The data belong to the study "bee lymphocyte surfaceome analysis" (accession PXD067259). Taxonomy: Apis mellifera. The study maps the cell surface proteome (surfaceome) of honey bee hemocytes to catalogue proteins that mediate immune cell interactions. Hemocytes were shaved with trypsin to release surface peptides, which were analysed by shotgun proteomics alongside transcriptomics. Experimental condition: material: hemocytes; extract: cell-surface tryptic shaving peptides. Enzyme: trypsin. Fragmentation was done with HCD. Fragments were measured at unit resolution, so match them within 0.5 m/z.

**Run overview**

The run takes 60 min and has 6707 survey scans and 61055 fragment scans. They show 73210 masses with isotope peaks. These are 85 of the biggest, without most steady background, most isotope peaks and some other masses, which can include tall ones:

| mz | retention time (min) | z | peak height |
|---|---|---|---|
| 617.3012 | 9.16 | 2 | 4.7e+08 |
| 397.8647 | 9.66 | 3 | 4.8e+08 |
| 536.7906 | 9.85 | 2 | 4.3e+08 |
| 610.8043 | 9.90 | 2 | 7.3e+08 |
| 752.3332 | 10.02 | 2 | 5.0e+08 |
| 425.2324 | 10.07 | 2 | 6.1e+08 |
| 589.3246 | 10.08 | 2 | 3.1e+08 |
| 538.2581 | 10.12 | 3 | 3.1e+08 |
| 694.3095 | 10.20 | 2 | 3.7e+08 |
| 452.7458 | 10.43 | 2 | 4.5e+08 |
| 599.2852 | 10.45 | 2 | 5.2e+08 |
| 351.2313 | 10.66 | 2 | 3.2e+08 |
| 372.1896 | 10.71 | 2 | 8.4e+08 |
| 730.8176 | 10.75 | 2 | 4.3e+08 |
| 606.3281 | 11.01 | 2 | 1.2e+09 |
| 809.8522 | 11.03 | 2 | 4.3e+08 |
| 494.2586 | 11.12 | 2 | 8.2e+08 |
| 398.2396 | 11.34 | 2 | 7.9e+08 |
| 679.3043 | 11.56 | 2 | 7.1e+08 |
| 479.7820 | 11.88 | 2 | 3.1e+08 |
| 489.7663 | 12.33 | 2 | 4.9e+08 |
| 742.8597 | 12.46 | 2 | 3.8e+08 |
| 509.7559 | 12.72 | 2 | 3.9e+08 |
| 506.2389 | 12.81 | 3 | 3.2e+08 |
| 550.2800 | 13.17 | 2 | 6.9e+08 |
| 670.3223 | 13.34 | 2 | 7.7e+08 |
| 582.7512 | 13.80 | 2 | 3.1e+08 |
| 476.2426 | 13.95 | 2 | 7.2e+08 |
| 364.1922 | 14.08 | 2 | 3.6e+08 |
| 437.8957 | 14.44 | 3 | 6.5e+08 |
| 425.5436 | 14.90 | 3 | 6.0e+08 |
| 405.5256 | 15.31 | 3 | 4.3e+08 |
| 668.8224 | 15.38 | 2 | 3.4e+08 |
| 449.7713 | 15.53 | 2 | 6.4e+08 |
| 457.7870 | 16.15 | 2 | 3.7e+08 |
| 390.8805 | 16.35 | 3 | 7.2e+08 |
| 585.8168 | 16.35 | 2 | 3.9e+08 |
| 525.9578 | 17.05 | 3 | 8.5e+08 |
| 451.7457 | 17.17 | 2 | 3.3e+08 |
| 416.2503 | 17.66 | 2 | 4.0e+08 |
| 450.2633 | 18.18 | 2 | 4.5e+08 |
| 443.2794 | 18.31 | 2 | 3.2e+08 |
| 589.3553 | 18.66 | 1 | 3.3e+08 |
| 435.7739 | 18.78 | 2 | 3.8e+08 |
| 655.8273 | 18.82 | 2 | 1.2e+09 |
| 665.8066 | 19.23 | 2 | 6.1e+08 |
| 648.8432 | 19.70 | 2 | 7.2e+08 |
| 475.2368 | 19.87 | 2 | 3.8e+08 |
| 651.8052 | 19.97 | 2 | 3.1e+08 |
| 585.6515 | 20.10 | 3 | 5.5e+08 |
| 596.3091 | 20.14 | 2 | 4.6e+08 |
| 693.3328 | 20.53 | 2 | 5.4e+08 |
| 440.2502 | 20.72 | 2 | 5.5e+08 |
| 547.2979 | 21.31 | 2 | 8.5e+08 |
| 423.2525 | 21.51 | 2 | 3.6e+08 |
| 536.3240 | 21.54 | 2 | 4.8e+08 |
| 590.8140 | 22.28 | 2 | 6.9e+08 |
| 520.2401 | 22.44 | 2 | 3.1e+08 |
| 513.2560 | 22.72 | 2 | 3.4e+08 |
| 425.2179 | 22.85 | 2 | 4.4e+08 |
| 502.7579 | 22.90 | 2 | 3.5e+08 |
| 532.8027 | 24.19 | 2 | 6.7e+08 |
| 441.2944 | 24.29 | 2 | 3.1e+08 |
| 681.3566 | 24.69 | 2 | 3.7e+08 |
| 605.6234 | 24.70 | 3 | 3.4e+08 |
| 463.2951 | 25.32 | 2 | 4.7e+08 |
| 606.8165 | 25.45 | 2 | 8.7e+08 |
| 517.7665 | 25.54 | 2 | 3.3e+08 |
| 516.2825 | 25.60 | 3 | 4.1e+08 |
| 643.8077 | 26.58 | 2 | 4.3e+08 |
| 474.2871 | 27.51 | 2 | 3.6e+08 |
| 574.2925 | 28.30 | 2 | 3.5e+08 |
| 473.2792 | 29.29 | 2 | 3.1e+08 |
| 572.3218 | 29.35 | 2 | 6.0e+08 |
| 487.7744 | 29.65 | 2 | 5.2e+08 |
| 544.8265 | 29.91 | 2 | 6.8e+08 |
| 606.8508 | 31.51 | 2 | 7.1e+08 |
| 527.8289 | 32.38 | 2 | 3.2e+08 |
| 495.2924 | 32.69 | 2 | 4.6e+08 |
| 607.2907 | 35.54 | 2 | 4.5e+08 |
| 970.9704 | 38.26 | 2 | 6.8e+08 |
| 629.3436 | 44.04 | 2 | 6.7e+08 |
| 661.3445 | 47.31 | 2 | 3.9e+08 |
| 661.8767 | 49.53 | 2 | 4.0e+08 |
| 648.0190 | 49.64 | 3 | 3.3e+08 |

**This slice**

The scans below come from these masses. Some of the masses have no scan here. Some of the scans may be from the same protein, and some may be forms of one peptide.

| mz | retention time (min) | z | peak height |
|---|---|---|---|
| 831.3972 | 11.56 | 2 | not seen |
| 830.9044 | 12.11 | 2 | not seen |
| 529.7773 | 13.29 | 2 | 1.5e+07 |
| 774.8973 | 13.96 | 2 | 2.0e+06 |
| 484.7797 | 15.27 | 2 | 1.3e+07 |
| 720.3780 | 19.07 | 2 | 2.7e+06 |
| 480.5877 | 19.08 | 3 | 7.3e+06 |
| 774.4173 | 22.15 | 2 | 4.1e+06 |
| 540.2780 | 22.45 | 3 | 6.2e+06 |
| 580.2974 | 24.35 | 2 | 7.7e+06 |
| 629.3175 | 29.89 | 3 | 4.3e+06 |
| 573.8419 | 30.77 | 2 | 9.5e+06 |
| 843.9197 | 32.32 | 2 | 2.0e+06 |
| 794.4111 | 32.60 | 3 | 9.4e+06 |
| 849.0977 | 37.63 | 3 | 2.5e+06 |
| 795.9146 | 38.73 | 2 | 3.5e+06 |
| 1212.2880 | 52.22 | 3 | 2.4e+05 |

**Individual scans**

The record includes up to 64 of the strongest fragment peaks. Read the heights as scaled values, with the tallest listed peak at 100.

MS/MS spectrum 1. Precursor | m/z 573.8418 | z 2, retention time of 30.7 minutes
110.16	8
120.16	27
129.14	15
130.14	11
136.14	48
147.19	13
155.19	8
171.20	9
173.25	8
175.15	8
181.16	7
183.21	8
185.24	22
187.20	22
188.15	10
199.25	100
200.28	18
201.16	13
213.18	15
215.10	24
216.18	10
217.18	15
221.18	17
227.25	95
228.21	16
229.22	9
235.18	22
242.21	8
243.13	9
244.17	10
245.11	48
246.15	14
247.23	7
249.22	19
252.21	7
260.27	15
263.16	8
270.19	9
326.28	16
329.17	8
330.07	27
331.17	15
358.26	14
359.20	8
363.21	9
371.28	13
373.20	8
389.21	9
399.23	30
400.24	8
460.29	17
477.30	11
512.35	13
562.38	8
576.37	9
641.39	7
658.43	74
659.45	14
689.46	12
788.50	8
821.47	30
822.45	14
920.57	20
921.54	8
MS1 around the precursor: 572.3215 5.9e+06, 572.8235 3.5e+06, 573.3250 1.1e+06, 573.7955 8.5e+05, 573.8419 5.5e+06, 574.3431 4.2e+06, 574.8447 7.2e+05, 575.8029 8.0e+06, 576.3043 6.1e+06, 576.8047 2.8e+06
Call: ILVYPTAELK - firm, 99%
Protein: Lethal(2) giant larvae protein homolog 1 isoform X1 (409348, A0A7M7R3K6)
Labelled peaks: 147.19 [y1], 260.27 [y2], 389.21 [y3], 460.29 [y4], 658.43 [y6], 821.47 [y7], 920.57 [y8], 227.25 [b2], 326.28 [b3], 129.14 [y1-H2O], 242.21 [y2-H2O], 371.28 [y3-H2O], 641.39 [y6-NH3], 199.25 [a2], 136.14 [immonium Y], 659.45 [y6 isotope], 822.45 [y7 isotope], 921.54 [y8 isotope]

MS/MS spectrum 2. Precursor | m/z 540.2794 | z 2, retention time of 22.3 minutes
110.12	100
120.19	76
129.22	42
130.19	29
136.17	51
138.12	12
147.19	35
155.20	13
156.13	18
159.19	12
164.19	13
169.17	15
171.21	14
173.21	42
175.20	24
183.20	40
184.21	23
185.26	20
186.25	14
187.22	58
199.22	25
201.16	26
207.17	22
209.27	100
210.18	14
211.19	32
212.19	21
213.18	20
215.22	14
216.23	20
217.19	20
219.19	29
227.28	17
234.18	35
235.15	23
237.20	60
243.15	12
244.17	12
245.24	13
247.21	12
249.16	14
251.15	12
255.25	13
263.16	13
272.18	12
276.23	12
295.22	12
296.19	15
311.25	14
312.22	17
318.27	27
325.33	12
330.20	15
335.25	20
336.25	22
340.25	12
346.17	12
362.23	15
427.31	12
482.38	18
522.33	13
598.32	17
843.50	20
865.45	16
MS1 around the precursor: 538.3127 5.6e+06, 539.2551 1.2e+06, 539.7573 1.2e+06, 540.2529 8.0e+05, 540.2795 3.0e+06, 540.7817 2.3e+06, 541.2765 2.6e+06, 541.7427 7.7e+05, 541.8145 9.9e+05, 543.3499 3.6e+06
Call: HVVFDFTSK - firm, 99%
Protein: Lethal(2) giant larvae protein homolog 1 isoform X1 (409348, A0A7M7R3K6)
Labelled peaks: 147.19 [y1], 234.18 [y2], 335.25 [y3], 482.38 [y4], 843.50 [y7], 237.20 [b2], 336.25 [b3], 598.32 [b5], 129.22 [y1-H2O], 216.23 [y2-H2O], 217.19 [y2-NH3], 219.19 [b2-H2O], 209.27 [a2], 318.27 [b3-H2O or y3-NH3], 120.19 [immonium F]

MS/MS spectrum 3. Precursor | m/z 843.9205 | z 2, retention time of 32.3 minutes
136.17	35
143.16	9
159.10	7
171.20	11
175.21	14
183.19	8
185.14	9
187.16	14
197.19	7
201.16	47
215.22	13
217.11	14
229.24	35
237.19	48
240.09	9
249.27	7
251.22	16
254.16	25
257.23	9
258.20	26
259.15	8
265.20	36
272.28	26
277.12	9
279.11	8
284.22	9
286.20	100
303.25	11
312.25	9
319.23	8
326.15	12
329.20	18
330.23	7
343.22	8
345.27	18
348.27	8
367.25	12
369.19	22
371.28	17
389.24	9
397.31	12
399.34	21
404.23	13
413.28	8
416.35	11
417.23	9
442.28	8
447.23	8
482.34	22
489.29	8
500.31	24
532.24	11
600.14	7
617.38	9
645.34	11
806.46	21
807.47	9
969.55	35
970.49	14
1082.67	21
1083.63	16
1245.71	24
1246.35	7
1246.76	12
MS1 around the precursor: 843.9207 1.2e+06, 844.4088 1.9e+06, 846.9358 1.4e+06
Call: AGEALYLYSSSELQR - firm, 99%
Protein: Lethal(2) giant larvae protein homolog 1 isoform X1 (409348, A0A7M7R3K6)
Labelled peaks: 175.21 [y1], 303.25 [y2], 416.35 [y3], 806.46 [y7], 969.55 [y8], 1082.67 [y9], 1245.71 [y10], 258.20 [b3], 329.20 [b4], 442.28 [b5], 286.20 [y2-NH3], 399.34 [y3-NH3], 240.09 [b3-H2O], 136.17 [immonium Y], 807.47 [y7 isotope], 970.49 [y8 isotope], 1083.63 [y9 isotope]

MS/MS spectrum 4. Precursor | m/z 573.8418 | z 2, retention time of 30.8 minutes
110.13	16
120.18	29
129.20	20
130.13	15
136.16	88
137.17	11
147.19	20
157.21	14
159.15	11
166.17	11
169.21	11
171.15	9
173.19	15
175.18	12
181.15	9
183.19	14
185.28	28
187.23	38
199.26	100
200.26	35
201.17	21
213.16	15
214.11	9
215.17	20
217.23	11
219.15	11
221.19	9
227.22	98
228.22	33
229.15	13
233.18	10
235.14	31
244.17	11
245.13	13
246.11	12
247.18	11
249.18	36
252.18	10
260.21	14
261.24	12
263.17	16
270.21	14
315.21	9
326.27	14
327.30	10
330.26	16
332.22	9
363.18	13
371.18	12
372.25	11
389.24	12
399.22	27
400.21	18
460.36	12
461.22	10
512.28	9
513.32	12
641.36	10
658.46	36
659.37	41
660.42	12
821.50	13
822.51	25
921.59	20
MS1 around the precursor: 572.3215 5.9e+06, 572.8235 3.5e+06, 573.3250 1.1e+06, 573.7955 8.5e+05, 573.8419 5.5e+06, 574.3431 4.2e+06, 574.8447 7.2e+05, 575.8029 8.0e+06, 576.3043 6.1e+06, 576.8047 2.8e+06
The same precursor as scan 1 and at about the same time. Shared peaks include scan 1's b2, b3, y1, y2, y3, y4, y6 and y7.
Call: ILVYPTAELK - firm, 99%
Protein: Lethal(2) giant larvae protein homolog 1 isoform X1 (409348, A0A7M7R3K6)
Labelled peaks: 147.19 [y1], 260.21 [y2], 389.24 [y3], 460.36 [y4], 658.46 [y6], 821.50 [y7], 227.22 [b2], 326.27 [b3], 129.20 [y1-H2O], 199.26 [a2], 136.16 [immonium Y]

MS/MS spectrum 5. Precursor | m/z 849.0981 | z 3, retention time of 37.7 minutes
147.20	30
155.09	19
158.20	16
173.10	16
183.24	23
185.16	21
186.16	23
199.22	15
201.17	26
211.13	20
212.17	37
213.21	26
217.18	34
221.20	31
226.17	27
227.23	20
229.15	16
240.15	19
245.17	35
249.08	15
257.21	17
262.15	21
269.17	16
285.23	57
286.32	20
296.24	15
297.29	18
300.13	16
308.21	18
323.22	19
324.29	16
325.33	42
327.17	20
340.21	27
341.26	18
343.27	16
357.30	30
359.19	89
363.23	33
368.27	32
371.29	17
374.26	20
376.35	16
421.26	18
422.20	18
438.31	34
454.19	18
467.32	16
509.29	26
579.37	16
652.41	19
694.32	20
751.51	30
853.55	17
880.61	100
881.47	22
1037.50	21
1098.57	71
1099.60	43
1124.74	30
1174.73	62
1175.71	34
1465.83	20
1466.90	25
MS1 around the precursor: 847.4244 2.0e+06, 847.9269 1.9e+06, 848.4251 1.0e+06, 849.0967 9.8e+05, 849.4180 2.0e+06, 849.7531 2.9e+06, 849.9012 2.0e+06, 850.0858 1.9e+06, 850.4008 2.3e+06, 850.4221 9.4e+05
Call: NPGAVEAIAEQPGHPDNILIGYNR - good, 90%
Protein: Lethal(2) giant larvae protein homolog 1 isoform X1 (409348, A0A7M7R3K6)
Labelled peaks: 509.29 [y4], 368.27 [y6++], 1174.73 [y10], 1465.83 [y13], 212.17 [b2], 269.17 [b3], 340.21 [b4], 158.20 [y1-NH3], 323.22 [b4-NH3], 421.26 [b5-H2O], 422.20 [b5-NH3], 1175.71 [y10 isotope]

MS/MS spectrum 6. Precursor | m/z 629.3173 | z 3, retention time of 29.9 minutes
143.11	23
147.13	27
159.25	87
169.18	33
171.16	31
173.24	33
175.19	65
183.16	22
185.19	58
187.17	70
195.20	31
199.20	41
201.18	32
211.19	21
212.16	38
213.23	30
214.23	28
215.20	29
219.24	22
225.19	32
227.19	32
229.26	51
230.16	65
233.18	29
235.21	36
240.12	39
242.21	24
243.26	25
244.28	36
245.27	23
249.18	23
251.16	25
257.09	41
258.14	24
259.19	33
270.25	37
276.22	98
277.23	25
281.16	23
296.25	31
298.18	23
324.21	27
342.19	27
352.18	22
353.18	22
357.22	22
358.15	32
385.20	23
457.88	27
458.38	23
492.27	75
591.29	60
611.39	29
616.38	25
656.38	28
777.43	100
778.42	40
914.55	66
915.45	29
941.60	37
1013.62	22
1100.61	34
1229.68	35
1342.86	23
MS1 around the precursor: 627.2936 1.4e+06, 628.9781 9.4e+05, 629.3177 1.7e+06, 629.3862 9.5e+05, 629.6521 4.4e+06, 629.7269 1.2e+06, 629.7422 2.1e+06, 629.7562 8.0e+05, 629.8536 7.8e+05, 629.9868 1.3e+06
Call: VSTQQLESVHWVSETR - firm, 99%
Protein: Lethal(2) giant larvae protein homolog 1 isoform X1 (409348, A0A7M7R3K6)
Labelled peaks: 175.19 [y1], 276.22 [y2], 492.27 [y4], 591.29 [y5], 296.25 [y5++], 777.43 [y6], 914.55 [y7], 457.88 [y7++], 1013.62 [y8], 1100.61 [y9], 1229.68 [y10], 1342.86 [y11], 187.17 [b2], 169.18 [b2-H2O], 778.42 [y6 isotope], 915.45 [y7 isotope]

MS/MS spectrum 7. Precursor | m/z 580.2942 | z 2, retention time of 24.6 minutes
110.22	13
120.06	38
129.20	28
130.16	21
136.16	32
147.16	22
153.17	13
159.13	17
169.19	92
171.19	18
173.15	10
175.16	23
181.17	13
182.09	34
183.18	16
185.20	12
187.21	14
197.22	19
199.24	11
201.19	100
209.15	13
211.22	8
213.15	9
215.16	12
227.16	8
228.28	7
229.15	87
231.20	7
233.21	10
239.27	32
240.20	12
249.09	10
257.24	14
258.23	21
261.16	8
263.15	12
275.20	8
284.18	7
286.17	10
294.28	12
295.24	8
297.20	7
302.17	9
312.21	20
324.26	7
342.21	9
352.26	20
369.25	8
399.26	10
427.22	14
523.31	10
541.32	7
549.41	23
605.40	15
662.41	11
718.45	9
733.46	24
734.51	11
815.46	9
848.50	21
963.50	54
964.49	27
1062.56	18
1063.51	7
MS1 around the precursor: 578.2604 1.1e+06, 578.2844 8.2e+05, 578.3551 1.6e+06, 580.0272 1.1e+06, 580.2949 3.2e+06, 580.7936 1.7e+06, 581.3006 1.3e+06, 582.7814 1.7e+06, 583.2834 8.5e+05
Call: PVDDALGSMVR - firm, 99%
Protein: Lethal(2) giant larvae protein homolog 1 isoform X1 (409348, A0A7M7R3K6)
Labelled peaks: 175.16 [y1], 549.41 [y5], 275.20 [y5++], 662.41 [y6], 733.46 [y7], 848.50 [y8], 963.50 [y9], 1062.56 [y10], 197.22 [b2], 312.21 [b3], 427.22 [b4], 257.24 [y2-NH3], 294.28 [b3-H2O], 169.19 [a2], 284.18 [a3], 399.26 [a4], 734.51 [y7 isotope], 964.49 [y9 isotope], 1063.51 [y10 isotope]

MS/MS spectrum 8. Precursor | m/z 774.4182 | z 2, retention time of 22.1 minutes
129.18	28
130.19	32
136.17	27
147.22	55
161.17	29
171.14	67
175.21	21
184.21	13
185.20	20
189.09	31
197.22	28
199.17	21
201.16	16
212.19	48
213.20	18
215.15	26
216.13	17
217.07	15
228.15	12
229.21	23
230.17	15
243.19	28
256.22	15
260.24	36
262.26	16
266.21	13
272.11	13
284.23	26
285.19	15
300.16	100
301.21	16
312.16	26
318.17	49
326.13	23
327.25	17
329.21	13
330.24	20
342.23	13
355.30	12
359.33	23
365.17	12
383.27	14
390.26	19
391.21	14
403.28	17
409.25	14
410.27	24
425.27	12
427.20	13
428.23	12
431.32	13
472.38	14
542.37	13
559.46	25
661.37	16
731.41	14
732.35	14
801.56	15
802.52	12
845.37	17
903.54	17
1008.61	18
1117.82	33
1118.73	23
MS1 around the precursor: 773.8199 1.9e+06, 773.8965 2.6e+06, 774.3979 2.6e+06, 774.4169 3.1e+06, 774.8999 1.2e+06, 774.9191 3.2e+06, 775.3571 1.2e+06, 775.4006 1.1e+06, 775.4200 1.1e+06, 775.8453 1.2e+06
Call: TSEISTQNQSLVLK - firm, 99%
Protein: Lethal(2) giant larvae protein homolog 1 isoform X1 (409348, A0A7M7R3K6)
Labelled peaks: 147.22 [y1], 260.24 [y2], 359.33 [y3], 472.38 [y4], 559.46 [y5], 801.56 [y7], 1117.82 [y10], 189.09 [b2], 318.17 [b3], 431.32 [b4], 129.18 [y1-H2O], 130.19 [y1-NH3], 243.19 [y2-NH3], 542.37 [y5-NH3], 171.14 [b2-H2O], 300.16 [b3-H2O], 161.17 [a2], 403.28 [a4], 1118.73 [y10 isotope]

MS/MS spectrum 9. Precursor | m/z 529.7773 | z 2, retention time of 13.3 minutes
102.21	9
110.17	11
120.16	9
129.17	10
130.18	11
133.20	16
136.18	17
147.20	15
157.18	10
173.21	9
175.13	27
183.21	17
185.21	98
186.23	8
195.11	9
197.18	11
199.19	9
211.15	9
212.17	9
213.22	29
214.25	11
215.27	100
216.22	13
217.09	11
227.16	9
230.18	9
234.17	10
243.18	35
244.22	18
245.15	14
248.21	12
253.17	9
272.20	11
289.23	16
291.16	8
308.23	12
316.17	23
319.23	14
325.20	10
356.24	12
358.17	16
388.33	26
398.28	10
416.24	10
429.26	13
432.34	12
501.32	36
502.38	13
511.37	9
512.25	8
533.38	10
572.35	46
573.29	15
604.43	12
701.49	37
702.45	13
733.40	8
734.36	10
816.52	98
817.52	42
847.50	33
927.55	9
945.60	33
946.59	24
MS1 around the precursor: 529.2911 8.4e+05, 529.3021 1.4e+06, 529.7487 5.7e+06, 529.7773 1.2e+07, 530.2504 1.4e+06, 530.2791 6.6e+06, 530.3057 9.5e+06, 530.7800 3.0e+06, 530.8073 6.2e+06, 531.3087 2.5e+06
Call: LEDEALVNR - firm, 99%
Protein: Cytochrome b reductase 1 isoform X1 (LOC102653815, A0A7M7H023)
Labelled peaks: 175.13 [y1], 289.23 [y2], 388.33 [y3], 501.32 [y4], 572.35 [y5], 701.49 [y6], 816.52 [y7], 945.60 [y8], 243.18 [b2], 358.17 [b3], 157.18 [y1-H2O], 272.20 [y2-NH3], 927.55 [y8-H2O], 215.27 [a2], 502.38 [y4 isotope], 573.29 [y5 isotope], 702.45 [y6 isotope], 817.52 [y7 isotope], 946.59 [y8 isotope]

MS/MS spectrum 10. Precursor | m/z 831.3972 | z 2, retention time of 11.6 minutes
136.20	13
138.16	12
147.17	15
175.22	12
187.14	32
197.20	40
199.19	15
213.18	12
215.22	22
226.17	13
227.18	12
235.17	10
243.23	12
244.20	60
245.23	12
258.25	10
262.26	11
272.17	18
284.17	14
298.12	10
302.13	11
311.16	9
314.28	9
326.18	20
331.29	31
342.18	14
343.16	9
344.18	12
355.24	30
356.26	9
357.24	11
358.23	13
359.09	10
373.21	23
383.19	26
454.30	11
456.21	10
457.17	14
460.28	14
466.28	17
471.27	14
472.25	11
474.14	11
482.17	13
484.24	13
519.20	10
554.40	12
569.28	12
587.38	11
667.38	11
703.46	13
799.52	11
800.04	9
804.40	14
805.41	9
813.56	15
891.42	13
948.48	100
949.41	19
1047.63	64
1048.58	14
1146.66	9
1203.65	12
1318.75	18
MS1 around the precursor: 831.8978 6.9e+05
Call: ITEN[+0.9840]GVVGSTGGEESPK - good, 90%
Protein: Lethal(2) giant larvae protein homolog 1 isoform X1 (409348, A0A7M7R3K6)
Labelled peaks: 147.17 [y1], 244.20 [y2], 331.29 [y3], 460.28 [y4], 703.46 [y7], 804.40 [y8], 891.42 [y9], 948.48 [y10], 1047.63 [y11], 1146.66 [y12], 1203.65 [y13], 1318.75 [y14], 215.22 [b2], 344.18 [b3], 226.17 [y2-H2O], 197.20 [b2-H2O], 326.18 [b3-H2O], 187.14 [a2], 587.38 [a6], 805.41 [y8 isotope], 949.41 [y10 isotope], 1048.58 [y11 isotope]

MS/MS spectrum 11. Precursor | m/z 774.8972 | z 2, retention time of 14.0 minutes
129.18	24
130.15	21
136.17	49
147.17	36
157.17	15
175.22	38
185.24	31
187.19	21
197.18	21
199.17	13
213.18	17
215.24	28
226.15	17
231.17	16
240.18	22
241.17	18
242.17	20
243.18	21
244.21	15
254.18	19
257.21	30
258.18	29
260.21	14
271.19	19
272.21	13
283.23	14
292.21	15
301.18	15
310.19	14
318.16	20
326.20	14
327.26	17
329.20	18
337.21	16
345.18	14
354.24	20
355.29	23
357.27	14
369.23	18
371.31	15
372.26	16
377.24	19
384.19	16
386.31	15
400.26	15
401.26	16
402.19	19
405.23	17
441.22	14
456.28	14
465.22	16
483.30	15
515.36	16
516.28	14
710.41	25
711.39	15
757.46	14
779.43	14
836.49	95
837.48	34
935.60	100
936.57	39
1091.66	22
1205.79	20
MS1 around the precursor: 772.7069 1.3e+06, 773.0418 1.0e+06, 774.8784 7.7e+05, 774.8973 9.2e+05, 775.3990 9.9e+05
Call: ITENGVVGSSTTVER - firm, 99%
Protein: a variant or close relative of Lethal(2) giant larvae protein homolog 1 isoform X1 (409348, A0A7M7R3K6)
Labelled peaks: 175.22 [y1], 779.43 [y7], 836.49 [y8], 935.60 [y9], 1091.66 [y11], 1205.79 [y12], 215.24 [b2], 515.36 [b5], 157.17 [y1-H2O], 386.31 [y3-NH3], 197.18 [b2-H2O], 326.20 [b3-H2O], 441.22 [b4-NH3], 187.19 [a2], 837.48 [y8 isotope], 936.57 [y9 isotope]

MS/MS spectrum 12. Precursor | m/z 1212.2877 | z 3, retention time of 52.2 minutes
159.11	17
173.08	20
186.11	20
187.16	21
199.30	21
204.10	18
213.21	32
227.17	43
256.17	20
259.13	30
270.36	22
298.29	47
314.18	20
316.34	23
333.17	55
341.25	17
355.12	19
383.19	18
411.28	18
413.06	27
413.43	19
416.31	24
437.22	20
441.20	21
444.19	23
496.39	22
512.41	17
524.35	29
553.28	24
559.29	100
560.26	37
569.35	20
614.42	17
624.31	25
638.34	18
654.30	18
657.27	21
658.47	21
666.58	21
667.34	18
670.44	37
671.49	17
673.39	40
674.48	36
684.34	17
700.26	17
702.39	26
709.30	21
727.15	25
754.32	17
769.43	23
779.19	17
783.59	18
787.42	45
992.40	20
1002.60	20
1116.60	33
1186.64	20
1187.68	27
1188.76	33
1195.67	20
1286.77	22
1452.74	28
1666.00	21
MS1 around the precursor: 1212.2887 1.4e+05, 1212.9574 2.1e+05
Call: EEDGKDIPASPEALIVLAEEEIVAIDLTNPEWK via the M+1 peak - good, 90%
Protein: Lethal(2) giant larvae protein homolog 1 isoform X1 (409348, A0A7M7R3K6)
Labelled peaks: 333.17 [y2], 673.39 [y5], 1002.60 [y8], 1186.64 [y10], 259.13 [b2], 787.42 [b7], 670.44 [b13++], 1452.74 [b14], 727.15 [b14++], 783.59 [b15++], 657.27 [b6-NH3], 769.43 [b7-H2O], 444.19 [y3-H2O or y7++], 559.29 [y4 or b5], 159.11 [immonium W]

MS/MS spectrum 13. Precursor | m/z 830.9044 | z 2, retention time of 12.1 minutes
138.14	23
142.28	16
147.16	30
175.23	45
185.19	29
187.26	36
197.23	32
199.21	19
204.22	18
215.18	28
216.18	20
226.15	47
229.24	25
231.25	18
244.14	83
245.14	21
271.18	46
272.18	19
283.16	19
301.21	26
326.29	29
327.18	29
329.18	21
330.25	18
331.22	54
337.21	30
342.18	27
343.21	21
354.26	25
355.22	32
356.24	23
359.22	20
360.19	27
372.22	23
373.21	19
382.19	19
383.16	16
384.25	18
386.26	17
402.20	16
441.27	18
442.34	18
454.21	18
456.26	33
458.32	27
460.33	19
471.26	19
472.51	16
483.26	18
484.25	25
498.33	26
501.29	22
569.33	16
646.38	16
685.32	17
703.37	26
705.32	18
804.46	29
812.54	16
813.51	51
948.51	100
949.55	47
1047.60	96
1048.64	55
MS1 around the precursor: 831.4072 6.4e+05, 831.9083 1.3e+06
Relative to scan 10, the neutral mass is about 0.99 Da lighter. Recurring here: scan 10's y1, y2, y3, y4, y7, y8, y10 and y11.
Call: ITENGVVGSTGGEESPK - firm, 99%
Protein: Lethal(2) giant larvae protein homolog 1 isoform X1 (409348, A0A7M7R3K6)
Labelled peaks: 147.16 [y1], 244.14 [y2], 331.22 [y3], 460.33 [y4], 646.38 [y6], 703.37 [y7], 804.46 [y8], 948.51 [y10], 1047.60 [y11], 215.18 [b2], 458.32 [b4], 226.15 [y2-H2O], 685.32 [y7-H2O], 197.23 [b2-H2O], 326.29 [b3-H2O], 441.27 [b4-NH3], 498.33 [b5-NH3], 187.26 [a2], 949.55 [y10 isotope], 1048.64 [y11 isotope]

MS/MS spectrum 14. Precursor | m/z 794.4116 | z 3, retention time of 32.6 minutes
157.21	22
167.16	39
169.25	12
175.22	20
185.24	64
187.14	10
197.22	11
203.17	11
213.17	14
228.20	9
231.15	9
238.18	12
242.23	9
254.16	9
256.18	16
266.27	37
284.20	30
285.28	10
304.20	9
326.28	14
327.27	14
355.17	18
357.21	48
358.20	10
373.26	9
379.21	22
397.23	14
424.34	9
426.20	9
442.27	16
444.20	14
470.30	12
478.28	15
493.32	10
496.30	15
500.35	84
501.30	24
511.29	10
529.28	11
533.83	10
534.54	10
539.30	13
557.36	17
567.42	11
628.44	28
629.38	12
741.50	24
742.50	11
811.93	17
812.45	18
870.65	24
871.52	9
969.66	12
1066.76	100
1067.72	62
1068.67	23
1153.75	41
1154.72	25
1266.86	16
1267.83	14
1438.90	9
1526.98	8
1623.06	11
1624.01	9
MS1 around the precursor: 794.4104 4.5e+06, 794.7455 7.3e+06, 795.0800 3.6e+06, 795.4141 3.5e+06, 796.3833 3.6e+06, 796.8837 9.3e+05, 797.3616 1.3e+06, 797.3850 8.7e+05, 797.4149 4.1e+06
Call: ETPSVASSPSGDLSPVELKPVER - firm, 99%
Protein: Lethal(2) giant larvae protein homolog 1 isoform X1 (409348, A0A7M7R3K6)
Labelled peaks: 175.22 [y1], 304.20 [y2], 500.35 [y4], 628.44 [y5], 741.50 [y6], 870.65 [y7], 969.66 [y8], 1066.76 [y9], 1153.75 [y10], 1266.86 [y11], 1438.90 [y13], 1623.06 [y15], 231.15 [b2], 157.21 [y1-H2O], 213.17 [b2-H2O], 397.23 [b4-H2O], 496.30 [b5-H2O], 567.42 [b6-H2O], 203.17 [a2], 557.36 [a6], 811.93 [y15++ or b17-H2O++], 501.30 [y4 isotope], 629.38 [y5 isotope], 742.50 [y6 isotope], 871.52 [y7 isotope], 1067.72 [y9 isotope], 1154.72 [y10 isotope], 1267.83 [y11 isotope], 1624.01 [y15 isotope]

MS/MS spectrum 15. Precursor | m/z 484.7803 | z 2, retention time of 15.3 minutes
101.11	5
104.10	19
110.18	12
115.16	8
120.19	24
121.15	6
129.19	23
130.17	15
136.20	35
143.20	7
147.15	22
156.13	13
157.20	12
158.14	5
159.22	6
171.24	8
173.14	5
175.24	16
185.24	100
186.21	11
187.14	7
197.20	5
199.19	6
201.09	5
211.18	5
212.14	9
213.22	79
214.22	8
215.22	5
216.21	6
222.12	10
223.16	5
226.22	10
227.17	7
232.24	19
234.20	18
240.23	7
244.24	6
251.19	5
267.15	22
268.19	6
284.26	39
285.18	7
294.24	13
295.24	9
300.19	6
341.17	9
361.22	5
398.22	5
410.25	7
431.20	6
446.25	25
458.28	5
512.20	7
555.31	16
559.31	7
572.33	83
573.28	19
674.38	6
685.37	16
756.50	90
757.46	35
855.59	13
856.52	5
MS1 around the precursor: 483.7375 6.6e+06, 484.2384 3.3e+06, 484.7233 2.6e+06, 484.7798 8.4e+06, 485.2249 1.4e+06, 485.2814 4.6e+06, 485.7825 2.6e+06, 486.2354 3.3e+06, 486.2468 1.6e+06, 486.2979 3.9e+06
Call: IVALPNEGR - firm, 99%
Protein: Lethal(2) giant larvae protein homolog 1 isoform X1 (409348, A0A7M7R3K6)
Labelled peaks: 175.24 [y1], 232.24 [y2], 361.22 [y3], 572.33 [y5], 685.37 [y6], 756.50 [y7], 855.59 [y8], 213.22 [b2], 284.26 [b3], 458.28 [y4-NH3], 555.31 [y5-NH3], 185.24 [a2], 573.28 [y5 isotope], 757.46 [y7 isotope], 856.52 [y8 isotope]

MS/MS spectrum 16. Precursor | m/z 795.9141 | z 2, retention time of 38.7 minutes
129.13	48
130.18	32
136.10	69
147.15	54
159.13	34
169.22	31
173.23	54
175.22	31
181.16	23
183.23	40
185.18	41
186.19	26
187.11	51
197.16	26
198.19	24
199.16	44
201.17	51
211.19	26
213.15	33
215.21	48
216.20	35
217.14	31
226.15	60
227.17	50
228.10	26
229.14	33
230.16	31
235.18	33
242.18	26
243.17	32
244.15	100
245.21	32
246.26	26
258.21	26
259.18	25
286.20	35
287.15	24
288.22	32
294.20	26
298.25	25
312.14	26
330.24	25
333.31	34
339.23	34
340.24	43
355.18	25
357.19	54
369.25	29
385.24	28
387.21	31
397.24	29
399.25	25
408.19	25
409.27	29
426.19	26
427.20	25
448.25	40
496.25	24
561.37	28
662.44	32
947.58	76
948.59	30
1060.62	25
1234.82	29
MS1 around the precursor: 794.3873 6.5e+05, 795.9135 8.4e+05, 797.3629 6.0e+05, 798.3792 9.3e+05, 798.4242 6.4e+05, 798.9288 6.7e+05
Call: QDLSSIGDITIDSVK - firm, 99%
Protein: Lethal(2) giant larvae protein homolog 1 isoform X1 (409348, A0A7M7R3K6)
Labelled peaks: 147.15 [y1], 246.26 [y2], 333.31 [y3], 448.25 [y4], 561.37 [y5], 662.44 [y6], 947.58 [y9], 1060.62 [y10], 1234.82 [y12], 244.15 [b2], 357.19 [b3], 129.13 [y1-H2O], 226.15 [b2-H2O], 339.23 [b3-H2O], 340.24 [b3-NH3], 426.19 [b4-H2O], 948.59 [y9 isotope]

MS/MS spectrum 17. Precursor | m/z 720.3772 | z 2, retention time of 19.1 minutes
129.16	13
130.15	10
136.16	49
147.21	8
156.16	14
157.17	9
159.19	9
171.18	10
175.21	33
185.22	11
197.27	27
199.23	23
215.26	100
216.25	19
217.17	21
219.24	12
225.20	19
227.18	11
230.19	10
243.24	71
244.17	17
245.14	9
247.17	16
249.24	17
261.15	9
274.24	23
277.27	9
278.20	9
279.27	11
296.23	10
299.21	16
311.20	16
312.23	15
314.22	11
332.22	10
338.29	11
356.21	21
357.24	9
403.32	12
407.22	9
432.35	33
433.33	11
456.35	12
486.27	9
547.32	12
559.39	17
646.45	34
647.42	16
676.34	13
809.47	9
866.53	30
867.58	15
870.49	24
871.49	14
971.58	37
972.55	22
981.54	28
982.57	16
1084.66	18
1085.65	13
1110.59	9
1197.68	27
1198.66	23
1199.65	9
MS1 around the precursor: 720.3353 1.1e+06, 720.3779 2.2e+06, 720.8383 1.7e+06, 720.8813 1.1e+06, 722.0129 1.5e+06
Call: ELLLTGHEDGTVR - firm, 99%
Protein: Lethal(2) giant larvae protein homolog 1 isoform X1 (409348, A0A7M7R3K6)
Labelled peaks: 175.21 [y1], 274.24 [y2], 432.35 [y4], 547.32 [y5], 676.34 [y6], 870.49 [y8], 971.58 [y9], 486.27 [y9++], 1084.66 [y10], 1197.68 [y11], 243.24 [b2], 356.21 [b3], 225.20 [b2-H2O], 338.29 [b3-H2O], 215.26 [a2], 433.33 [y4 isotope], 871.49 [y8 isotope], 972.55 [y9 isotope], 1085.65 [y10 isotope], 1198.66 [y11 isotope]

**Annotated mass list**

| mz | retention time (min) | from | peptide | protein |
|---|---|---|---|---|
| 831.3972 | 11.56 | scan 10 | ITEN[+0.9840]GVVGSTGGEESPK | Lethal(2) giant larvae protein homolog 1 isoform X1 (A0A7M7R3K6) |
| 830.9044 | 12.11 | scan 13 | ITENGVVGSTGGEESPK | Lethal(2) giant larvae protein homolog 1 isoform X1 (A0A7M7R3K6) |
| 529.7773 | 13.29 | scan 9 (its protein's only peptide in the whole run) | LEDEALVNR | Cytochrome b reductase 1 isoform X1 (A0A7M7H023) (rests on one peptide) |
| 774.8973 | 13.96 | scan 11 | ITENGVVGSSTTVER | a variant or close relative of Lethal(2) giant larvae protein homolog 1 isoform X1 (A0A7M7R3K6) |
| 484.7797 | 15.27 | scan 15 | IVALPNEGR | Lethal(2) giant larvae protein homolog 1 isoform X1 (A0A7M7R3K6) |
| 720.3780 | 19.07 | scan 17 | ELLLTGHEDGTVR | Lethal(2) giant larvae protein homolog 1 isoform X1 (A0A7M7R3K6) |
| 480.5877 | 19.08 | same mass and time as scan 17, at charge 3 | ELLLTGHEDGTVR | Lethal(2) giant larvae protein homolog 1 isoform X1 (A0A7M7R3K6) |
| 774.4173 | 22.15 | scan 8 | TSEISTQNQSLVLK | Lethal(2) giant larvae protein homolog 1 isoform X1 (A0A7M7R3K6) |
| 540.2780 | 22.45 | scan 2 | HVVFDFTSK | Lethal(2) giant larvae protein homolog 1 isoform X1 (A0A7M7R3K6) |
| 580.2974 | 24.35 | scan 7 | PVDDALGSMVR | Lethal(2) giant larvae protein homolog 1 isoform X1 (A0A7M7R3K6) |
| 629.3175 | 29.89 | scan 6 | VSTQQLESVHWVSETR | Lethal(2) giant larvae protein homolog 1 isoform X1 (A0A7M7R3K6) |
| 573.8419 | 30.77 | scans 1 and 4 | ILVYPTAELK | Lethal(2) giant larvae protein homolog 1 isoform X1 (A0A7M7R3K6) |
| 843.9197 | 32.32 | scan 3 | AGEALYLYSSSELQR | Lethal(2) giant larvae protein homolog 1 isoform X1 (A0A7M7R3K6) |
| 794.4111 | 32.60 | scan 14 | ETPSVASSPSGDLSPVELKPVER | Lethal(2) giant larvae protein homolog 1 isoform X1 (A0A7M7R3K6) |
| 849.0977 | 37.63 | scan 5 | NPGAVEAIAEQPGHPDNILIGYNR | Lethal(2) giant larvae protein homolog 1 isoform X1 (A0A7M7R3K6) |
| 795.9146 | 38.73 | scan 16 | QDLSSIGDITIDSVK | Lethal(2) giant larvae protein homolog 1 isoform X1 (A0A7M7R3K6) |
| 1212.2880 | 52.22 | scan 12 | EEDGKDIPASPEALIVLAEEEIVAIDLTNPEWK via the M+1 peak | Lethal(2) giant larvae protein homolog 1 isoform X1 (A0A7M7R3K6) |

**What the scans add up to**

- Scans 1, 2, 3, 4, 5, 6, 7, 8, 10, 11, 12, 13, 14, 15, 16 and 17: 14 peptides of Lethal(2) giant larvae protein homolog 1 isoform X1 (409348, A0A7M7R3K6) or of its close relatives.